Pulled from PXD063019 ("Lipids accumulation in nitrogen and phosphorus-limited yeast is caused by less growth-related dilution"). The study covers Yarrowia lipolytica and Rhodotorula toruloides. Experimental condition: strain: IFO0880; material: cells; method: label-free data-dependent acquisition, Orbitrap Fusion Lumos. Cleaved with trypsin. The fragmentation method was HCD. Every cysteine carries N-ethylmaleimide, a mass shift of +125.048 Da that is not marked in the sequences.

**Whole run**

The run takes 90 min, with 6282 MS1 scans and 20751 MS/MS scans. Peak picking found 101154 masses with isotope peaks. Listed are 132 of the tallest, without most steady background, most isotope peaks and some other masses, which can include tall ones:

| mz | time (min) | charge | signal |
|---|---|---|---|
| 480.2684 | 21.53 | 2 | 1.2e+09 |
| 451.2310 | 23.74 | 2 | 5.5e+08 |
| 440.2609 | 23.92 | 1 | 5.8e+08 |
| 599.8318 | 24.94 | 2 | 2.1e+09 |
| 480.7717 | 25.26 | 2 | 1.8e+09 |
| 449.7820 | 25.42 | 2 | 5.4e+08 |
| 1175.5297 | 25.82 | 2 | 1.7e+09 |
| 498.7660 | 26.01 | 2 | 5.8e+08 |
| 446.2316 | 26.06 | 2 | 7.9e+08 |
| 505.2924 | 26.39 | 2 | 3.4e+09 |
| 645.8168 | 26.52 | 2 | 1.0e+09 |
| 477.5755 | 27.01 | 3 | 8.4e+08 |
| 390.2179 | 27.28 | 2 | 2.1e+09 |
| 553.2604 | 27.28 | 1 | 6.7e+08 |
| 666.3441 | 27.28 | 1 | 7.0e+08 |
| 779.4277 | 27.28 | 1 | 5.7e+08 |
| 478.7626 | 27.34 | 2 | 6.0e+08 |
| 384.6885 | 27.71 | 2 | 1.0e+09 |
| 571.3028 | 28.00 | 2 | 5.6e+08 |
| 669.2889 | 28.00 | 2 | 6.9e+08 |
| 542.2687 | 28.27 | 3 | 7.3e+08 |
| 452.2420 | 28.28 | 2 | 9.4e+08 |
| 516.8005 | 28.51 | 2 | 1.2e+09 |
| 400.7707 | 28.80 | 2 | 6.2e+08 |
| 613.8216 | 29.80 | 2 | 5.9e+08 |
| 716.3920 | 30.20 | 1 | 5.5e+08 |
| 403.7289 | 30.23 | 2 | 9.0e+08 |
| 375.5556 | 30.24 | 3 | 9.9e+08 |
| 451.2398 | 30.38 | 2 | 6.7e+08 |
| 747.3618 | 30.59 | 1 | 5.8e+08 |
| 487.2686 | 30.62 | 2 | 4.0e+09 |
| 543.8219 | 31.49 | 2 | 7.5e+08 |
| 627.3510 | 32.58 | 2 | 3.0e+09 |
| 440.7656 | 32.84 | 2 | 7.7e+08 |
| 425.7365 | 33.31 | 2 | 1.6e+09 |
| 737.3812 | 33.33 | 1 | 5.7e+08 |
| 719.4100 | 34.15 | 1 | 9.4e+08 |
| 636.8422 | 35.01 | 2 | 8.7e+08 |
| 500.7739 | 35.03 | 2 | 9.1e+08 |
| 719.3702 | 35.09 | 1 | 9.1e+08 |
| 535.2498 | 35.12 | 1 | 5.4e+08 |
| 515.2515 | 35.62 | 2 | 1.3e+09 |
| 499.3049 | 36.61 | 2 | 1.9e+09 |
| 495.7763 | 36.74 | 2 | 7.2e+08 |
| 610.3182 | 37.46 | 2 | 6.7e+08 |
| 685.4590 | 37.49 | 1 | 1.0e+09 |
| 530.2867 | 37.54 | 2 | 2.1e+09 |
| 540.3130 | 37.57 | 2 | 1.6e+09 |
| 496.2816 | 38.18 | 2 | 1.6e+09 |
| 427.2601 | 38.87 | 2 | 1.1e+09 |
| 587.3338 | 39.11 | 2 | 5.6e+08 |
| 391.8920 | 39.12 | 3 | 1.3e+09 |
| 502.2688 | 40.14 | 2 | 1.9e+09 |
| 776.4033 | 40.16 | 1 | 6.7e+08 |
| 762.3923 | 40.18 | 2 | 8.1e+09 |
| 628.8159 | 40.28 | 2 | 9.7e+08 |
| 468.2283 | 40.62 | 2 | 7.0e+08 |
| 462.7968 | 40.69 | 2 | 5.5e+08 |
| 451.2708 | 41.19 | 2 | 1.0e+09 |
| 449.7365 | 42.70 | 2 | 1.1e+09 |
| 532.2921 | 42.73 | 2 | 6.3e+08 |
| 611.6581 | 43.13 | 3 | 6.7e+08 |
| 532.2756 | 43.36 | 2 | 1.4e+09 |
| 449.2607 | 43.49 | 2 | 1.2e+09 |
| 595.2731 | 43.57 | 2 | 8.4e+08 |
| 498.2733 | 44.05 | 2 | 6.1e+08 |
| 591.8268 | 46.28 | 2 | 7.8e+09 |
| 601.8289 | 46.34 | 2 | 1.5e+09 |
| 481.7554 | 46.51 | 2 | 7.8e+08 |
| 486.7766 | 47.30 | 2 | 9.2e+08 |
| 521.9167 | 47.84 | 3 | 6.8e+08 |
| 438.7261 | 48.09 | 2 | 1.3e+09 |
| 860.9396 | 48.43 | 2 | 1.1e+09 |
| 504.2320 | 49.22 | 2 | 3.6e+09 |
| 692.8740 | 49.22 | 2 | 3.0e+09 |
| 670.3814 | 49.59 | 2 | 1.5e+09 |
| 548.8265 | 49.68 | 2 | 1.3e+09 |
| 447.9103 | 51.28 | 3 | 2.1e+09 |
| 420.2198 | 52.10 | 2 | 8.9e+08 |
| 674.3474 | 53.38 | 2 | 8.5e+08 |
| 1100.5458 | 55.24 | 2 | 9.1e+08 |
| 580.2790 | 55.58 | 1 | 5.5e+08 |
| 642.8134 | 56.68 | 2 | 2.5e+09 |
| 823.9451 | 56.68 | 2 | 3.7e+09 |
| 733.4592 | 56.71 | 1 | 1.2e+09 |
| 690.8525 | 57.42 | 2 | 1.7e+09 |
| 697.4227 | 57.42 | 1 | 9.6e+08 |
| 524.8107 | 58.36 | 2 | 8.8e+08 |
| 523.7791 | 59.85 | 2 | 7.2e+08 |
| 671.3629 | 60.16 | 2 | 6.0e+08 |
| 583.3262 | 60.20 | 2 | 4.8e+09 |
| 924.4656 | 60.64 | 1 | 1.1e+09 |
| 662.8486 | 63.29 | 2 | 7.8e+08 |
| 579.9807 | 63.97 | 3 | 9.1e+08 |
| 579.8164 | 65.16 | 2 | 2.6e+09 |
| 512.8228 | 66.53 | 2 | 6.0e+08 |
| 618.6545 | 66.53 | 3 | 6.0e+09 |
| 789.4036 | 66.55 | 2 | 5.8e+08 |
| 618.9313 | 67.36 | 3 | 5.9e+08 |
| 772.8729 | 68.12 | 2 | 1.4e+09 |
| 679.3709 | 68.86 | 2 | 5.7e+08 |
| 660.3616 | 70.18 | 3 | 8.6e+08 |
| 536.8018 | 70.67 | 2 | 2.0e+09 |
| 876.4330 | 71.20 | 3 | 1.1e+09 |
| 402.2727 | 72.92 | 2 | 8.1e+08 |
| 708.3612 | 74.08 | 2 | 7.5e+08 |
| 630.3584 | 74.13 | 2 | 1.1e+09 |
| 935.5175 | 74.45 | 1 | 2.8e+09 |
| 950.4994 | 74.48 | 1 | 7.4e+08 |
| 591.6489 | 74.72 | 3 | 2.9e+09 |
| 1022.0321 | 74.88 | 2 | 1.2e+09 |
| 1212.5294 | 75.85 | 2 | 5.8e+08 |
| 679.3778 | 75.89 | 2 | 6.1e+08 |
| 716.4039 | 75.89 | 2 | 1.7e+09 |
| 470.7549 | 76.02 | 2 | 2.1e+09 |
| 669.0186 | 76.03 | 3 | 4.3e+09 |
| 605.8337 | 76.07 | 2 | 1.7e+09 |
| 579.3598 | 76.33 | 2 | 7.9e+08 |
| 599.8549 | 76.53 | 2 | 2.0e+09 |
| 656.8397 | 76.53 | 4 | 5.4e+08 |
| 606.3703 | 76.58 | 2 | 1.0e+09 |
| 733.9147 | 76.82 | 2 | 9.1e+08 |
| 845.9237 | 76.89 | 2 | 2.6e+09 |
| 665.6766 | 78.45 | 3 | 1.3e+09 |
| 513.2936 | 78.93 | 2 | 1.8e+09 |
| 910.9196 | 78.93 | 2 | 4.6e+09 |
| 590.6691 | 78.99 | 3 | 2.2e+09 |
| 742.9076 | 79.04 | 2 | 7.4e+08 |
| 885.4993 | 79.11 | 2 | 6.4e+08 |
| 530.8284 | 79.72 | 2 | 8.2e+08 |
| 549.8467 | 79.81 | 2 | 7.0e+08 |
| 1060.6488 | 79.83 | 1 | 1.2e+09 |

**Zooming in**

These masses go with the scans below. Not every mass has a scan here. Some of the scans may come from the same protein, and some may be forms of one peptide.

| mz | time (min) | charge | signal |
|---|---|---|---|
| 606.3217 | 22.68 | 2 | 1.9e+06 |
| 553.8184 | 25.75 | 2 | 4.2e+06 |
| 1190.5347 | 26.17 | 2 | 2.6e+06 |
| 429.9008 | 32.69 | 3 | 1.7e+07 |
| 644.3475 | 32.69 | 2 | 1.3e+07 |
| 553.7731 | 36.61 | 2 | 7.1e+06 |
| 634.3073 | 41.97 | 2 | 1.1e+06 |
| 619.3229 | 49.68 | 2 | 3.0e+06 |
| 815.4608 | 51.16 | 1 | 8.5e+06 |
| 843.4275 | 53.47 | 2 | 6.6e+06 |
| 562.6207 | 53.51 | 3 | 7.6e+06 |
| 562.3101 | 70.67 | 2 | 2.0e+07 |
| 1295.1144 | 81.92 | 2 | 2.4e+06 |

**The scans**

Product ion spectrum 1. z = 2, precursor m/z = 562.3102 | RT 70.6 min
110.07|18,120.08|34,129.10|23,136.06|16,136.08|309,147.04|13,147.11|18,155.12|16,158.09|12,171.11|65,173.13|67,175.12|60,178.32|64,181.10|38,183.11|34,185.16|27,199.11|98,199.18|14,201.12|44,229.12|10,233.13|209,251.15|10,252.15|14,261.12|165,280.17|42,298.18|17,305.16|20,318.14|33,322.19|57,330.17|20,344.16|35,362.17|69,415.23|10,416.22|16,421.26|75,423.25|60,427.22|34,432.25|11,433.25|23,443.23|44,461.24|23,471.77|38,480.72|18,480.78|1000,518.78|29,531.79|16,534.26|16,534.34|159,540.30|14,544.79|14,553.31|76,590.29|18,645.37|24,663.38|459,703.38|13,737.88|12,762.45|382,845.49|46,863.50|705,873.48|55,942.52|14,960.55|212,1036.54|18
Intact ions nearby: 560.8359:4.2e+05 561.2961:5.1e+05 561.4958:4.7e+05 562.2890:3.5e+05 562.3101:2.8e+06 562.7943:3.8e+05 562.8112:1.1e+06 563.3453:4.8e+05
What each peak is: 120.08 imm. F, 136.08 imm. Y, 158.09 y1-NH3, 171.11 internal PT-CO, 173.13 internal TV-CO, 175.12 y1, 181.10 internal PT-H2O, 183.11 internal TV-H2O, 199.11 internal PT, 201.12 internal TV, 229.12 internal VE, 233.13 a2, 261.12 b2, 280.17 internal PTV-H2O, 298.18 internal PTV, 305.16 y2-NH3, 322.19 y2, 330.17 internal TVE, 344.16 b3-H2O, 362.17 b3, 421.26 y3, 423.25 y7-H2O++, 427.22 internal PTVE, 432.25 y7++, 433.25 a4, 443.23 b4-H2O, 461.24 b4, 471.77 y8-H2O++, 480.78 y8++, 534.34 y4, 540.30 internal PTVEL, 553.31 precursor-H2O++, 590.29 b5, 645.37 y5-H2O, 663.38 y5, 762.45 y6, 845.49 y7-H2O, 863.50 y7, 960.55 y8
Proposed peptides:
* YPTVELVFR (0.99)
From: BY PROTMAP: gi|647398251|emb|CDR41975.1| RHTO0S06e08416g2_1 [Rhodosporidium toruloides] (FGENESH: predicted gene_3.517, A0A0K3CCC4)

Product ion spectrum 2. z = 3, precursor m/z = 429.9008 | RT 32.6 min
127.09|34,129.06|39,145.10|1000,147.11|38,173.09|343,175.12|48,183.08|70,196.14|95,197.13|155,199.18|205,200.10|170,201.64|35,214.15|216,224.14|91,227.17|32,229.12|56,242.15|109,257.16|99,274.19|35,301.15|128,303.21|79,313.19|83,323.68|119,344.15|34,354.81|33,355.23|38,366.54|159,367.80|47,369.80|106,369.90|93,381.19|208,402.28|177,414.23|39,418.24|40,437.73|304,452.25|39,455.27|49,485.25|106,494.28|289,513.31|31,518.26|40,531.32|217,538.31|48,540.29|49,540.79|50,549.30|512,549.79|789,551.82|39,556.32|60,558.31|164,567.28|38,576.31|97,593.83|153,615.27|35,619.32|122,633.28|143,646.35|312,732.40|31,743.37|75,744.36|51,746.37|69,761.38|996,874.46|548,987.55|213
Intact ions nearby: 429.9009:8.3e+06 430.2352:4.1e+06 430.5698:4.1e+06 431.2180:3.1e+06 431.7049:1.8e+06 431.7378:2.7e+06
What each peak is: 145.10 a2, 147.11 y1, 173.09 b2, 199.18 internal LI-CO, 200.10 internal AQ, 201.64 y3++, 214.15 internal QL-CO, 227.17 internal LI, 229.12 internal ID, 242.15 internal QL, 257.16 y4-H2O++, 301.15 b3, 303.21 y2, 313.19 internal AQL, 323.68 y5++, 344.15 internal IDD, 355.23 internal QLI, 381.19 y6++, 402.28 y3, 414.23 b4, 437.73 y7++, 494.28 y8++, 513.31 y4-H2O, 531.32 y4, 549.30 y9-H2O++, 549.79 y9-NH3++, 558.31 y9++, 593.83 y10++, 646.35 y5, 743.37 y6-H2O, 761.38 y6, 874.46 y7, 987.55 y8
Proposed peptides:
* TAQLIDDEVRK (0.99)
From: Proteophosphoglycan ppg4 (FGENESH: predicted gene_2.624, A0A0K3C7B6)

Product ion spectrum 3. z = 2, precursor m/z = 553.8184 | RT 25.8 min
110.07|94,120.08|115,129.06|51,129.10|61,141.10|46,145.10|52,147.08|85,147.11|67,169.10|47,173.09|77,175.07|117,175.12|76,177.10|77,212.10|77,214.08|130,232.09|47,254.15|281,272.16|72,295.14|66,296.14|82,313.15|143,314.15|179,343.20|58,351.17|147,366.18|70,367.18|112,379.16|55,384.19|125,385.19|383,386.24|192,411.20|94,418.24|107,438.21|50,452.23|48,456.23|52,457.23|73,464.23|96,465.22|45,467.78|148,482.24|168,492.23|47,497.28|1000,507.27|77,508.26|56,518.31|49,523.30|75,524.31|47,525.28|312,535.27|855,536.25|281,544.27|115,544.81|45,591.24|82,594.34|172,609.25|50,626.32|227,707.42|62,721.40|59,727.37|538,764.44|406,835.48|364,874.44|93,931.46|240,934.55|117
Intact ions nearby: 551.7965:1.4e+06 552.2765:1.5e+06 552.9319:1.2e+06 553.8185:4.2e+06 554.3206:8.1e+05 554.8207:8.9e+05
What each peak is: 110.07 imm. H, 129.10 y1-H2O, 145.10 a2, 147.11 y1, 173.09 b2, 254.15 b3-H2O, 272.16 b3, 343.20 b4, 386.24 y4, 418.24 y9++, 467.78 y10++, 523.30 y5, 544.81 precursor-H2O++, 594.34 y6, 707.42 y7, 721.40 b8, 764.44 y8, 835.48 y9, 934.55 y10
Proposed peptides:
* ATVAGLAHPAAK (0.99)
From: DUF4042 domain-containing protein (AAT19DRAFT_12135, A0A2T0AFD8)

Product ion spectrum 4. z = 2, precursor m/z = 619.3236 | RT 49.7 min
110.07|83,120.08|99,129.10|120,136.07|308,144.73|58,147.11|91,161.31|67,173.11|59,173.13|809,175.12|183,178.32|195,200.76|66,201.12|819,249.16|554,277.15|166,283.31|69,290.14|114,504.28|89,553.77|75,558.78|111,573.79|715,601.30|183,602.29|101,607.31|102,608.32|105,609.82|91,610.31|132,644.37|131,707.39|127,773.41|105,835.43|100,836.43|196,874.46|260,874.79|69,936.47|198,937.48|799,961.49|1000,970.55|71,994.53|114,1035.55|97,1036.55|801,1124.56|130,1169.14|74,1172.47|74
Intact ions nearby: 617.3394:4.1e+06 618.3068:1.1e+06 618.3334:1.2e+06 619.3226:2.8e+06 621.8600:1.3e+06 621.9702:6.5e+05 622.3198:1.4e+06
What each peak is: 136.07 imm. Y, 175.12 y1, 249.16 a2, 277.15 b2, 290.14 y2, 610.31 precursor-H2O++, 644.37 y5, 773.41 y6, 835.43 b7, 874.46 y7, 961.49 y8, 1124.56 y9
Proposed peptides:
* LYSTEQLIDR (0.99)
From: Proteophosphoglycan ppg4 (FGENESH: predicted gene_2.624, A0A0K3C7B6)

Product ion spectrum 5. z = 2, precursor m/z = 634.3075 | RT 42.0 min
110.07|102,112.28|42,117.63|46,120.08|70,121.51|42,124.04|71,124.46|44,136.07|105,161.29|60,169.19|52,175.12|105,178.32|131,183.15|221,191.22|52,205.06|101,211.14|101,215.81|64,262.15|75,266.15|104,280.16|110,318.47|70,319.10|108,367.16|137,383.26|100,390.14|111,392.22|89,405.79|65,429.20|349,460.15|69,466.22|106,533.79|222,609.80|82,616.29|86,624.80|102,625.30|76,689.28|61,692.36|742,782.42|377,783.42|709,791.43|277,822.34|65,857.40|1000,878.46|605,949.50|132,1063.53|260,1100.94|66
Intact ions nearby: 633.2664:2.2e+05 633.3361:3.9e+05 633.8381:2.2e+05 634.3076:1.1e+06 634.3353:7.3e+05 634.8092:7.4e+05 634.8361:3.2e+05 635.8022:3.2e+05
What each peak is: 136.07 imm. Y, 175.12 y1, 205.06 b2, 319.10 b3, 390.14 b4, 460.15 b5-NH3, 625.30 precursor-H2O++, 692.36 y6, 791.43 y7, 878.46 y8, 949.50 y9, 1063.53 y10
Proposed peptides:
* GM(+15.99)NASVGPLSYR (0.99)
From: Proteophosphoglycan ppg4 (FGENESH: predicted gene_2.624, A0A0K3C7B6)

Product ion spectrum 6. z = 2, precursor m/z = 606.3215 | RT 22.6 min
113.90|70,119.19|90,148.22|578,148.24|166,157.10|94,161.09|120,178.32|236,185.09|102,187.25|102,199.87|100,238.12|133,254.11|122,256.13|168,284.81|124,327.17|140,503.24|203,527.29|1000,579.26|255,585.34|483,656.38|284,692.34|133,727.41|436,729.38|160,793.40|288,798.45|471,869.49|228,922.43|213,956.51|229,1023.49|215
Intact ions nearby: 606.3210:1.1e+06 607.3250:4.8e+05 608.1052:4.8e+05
What each peak is: no ion series assigned
Proposed peptides: unidentified

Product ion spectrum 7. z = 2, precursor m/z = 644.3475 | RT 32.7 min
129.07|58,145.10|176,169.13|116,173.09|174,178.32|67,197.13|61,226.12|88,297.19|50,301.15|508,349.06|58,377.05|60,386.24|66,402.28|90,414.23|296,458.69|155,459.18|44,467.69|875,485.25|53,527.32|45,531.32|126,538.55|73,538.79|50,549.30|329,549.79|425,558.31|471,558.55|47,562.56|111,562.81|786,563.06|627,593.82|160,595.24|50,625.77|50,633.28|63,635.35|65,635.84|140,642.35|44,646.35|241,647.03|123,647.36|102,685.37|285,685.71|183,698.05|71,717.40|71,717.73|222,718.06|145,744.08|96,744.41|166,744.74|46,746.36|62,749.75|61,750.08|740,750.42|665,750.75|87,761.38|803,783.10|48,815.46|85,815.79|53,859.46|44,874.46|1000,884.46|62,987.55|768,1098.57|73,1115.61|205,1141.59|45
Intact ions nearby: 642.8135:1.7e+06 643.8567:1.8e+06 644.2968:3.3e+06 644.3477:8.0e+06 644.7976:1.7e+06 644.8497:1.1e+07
The same neutral mass as scan 2, at another charge and at about the same time. Shared peaks include scan 2's y3, y4, y5, y6, y7, y8, y9++ and y10++.
What each peak is: 145.10 a2, 173.09 b2, 301.15 b3, 386.24 a4, 402.28 y3, 414.23 b4, 527.32 b5, 531.32 y4, 549.30 y9-H2O++, 549.79 y9-NH3++, 558.31 y9++, 593.82 y10++, 635.35 precursor-H2O++, 635.84 precursor-NH3++, 642.35 b6, 646.35 y5, 761.38 y6, 874.46 y7, 987.55 y8, 1098.57 y9-NH3, 1115.61 y9, 1141.59 b10
Proposed peptides:
* TAQLIDDEVRK (0.99)
From: Proteophosphoglycan ppg4 (FGENESH: predicted gene_2.624, A0A0K3C7B6)

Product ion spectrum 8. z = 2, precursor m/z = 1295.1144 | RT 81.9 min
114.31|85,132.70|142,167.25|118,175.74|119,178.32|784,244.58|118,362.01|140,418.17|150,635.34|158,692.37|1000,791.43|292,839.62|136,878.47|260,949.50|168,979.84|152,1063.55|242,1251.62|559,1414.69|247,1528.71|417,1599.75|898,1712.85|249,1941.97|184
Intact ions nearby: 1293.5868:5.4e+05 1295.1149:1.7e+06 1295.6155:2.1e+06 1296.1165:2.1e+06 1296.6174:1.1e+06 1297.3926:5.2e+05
Compared with scan 5, this peptide measures about 1321.61 Da heavier. Shared peaks include that scan's y6, y7, y8, y9 and y10.
What each peak is: 418.17 internal TNMA, 635.34 y5, 692.37 y6, 791.43 y7, 878.47 y8, 949.50 y9, 1063.55 y10, 1251.62 y12, 1414.69 y13, 1528.71 y14, 1599.75 y15, 1712.85 y16, 1941.97 y18
Proposed peptides:
* VTNMAMQTIANYGMNASVGPLSYR (0.99)
From: Proteophosphoglycan ppg4 (FGENESH: predicted gene_2.624, A0A0K3C7B6)

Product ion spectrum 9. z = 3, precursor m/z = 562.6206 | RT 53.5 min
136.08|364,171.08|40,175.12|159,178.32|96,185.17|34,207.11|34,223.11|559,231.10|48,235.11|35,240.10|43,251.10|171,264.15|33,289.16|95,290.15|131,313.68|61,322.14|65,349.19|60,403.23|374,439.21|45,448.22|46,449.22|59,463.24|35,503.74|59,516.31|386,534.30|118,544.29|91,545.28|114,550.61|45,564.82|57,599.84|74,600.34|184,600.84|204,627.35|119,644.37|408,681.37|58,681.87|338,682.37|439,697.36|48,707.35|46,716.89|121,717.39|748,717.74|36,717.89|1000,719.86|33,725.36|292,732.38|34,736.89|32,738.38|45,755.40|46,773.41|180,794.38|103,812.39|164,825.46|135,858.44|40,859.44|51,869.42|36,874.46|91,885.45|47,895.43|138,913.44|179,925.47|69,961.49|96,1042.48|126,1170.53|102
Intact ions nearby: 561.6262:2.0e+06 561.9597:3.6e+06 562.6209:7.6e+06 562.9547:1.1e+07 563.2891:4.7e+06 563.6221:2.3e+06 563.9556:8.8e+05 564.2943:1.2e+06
Against scan 4, the neutral mass is about 448.21 Da heavier. The peaks in common include scan 4's y1, y2, y5, y6, y7 and y8. Shifted by that mass: that scan's b2 to 725.36 (b5 here).
What each peak is: 136.08 imm. Y, 175.12 y1, 223.11 internal YS-CO, 231.10 internal TE, 251.10 internal YS, 290.15 y2, 313.68 y5-H2O++, 403.23 y3, 448.22 b7-H2O++, 449.22 b3, 516.31 y4, 544.29 b4-H2O, 545.28 b4-NH3, 627.35 y5-NH3, 644.37 y5, 697.36 a5, 707.35 b5-H2O, 725.36 b5, 755.40 y6-H2O, 773.41 y6, 794.38 b6-H2O, 812.39 b6, 874.46 y7, 885.45 a7, 895.43 b7-H2O, 913.44 b7, 961.49 y8, 1042.48 b8, 1170.53 b9
Proposed peptides:
* ERYLYSTEQLIDR (0.99)
From: Proteophosphoglycan ppg4 (FGENESH: predicted gene_2.624, A0A0K3C7B6)

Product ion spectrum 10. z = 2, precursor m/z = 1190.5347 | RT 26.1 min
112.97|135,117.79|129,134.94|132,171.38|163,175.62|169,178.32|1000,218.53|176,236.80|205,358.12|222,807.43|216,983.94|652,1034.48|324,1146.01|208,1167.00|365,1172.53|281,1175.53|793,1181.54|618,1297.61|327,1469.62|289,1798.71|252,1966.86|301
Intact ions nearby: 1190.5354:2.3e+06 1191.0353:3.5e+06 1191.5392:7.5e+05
What each peak is: no ion series assigned
Proposed peptides: no confident match

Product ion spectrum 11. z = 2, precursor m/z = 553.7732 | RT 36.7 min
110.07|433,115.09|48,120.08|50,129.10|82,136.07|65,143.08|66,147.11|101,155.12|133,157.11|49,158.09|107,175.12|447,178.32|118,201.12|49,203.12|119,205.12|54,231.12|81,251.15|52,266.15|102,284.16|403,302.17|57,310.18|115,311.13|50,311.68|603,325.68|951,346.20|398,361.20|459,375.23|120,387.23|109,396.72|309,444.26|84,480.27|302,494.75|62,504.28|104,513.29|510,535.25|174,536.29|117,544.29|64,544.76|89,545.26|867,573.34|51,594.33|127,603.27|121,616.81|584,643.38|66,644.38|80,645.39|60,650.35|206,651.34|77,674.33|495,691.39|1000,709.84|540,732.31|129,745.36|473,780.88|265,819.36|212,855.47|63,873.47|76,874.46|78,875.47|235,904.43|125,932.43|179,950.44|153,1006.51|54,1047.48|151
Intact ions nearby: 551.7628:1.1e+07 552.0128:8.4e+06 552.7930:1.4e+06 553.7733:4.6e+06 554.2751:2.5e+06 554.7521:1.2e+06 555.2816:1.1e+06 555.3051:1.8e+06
What each peak is: 157.11 y1-H2O, 158.09 y1-NH3, 175.12 y1, 375.23 y3, 504.28 y4, 544.76 precursor-H2O++, 545.26 precursor-NH3++, 603.27 b4, 732.31 b5, 904.43 a7, 932.43 b7, 950.44 y7
Proposed peptides:
* RMWEESLR (0.80)
* something else (0.20)
From: BY PROTMAP: gi|647398251|emb|CDR41975.1| RHTO0S06e08416g2_1 [Rhodosporidium toruloides] (FGENESH: predicted gene_3.517, A0A0K3CCC4), if the peptide is right

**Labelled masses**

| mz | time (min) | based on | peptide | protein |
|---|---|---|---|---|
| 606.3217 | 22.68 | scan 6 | unlabelled | - |
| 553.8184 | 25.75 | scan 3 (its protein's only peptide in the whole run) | ATVAGLAHPAAK | DUF4042 domain-containing protein (A0A2T0AFD8) (rests on one peptide) |
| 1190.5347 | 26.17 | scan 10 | unlabelled | - |
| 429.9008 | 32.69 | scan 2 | TAQLIDDEVRK | Proteophosphoglycan ppg4 (A0A0K3C7B6) |
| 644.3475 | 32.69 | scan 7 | TAQLIDDEVRK | Proteophosphoglycan ppg4 (A0A0K3C7B6) |
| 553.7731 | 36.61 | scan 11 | RMWEESLR (uncertain) | BY PROTMAP: gi|647398251|emb|CDR41975.1| RHTO0S06e08416g2_1 [Rhodosporidium toruloides] (A0A0K3CCC4), if the peptide is right |
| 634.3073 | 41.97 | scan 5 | GM(+15.99)NASVGPLSYR | Proteophosphoglycan ppg4 (A0A0K3C7B6) |
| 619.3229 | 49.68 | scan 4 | LYSTEQLIDR | Proteophosphoglycan ppg4 (A0A0K3C7B6) |
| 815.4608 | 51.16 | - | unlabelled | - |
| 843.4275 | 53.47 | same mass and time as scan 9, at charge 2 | ERYLYSTEQLIDR | Proteophosphoglycan ppg4 (A0A0K3C7B6) |
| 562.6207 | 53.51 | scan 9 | ERYLYSTEQLIDR | Proteophosphoglycan ppg4 (A0A0K3C7B6) |
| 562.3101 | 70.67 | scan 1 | YPTVELVFR | BY PROTMAP: gi|647398251|emb|CDR41975.1| RHTO0S06e08416g2_1 [Rhodosporidium toruloides] (A0A0K3CCC4) |
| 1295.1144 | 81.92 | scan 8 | VTNMAMQTIANYGMNASVGPLSYR | Proteophosphoglycan ppg4 (A0A0K3C7B6) |

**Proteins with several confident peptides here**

- Scans 2, 4, 5, 7, 8 and 9: 5 peptides of Proteophosphoglycan ppg4 (FGENESH: predicted gene_2.624, A0A0K3C7B6). These scans cover residues 764-776, 805-828 and 842-852 of its 955 residues.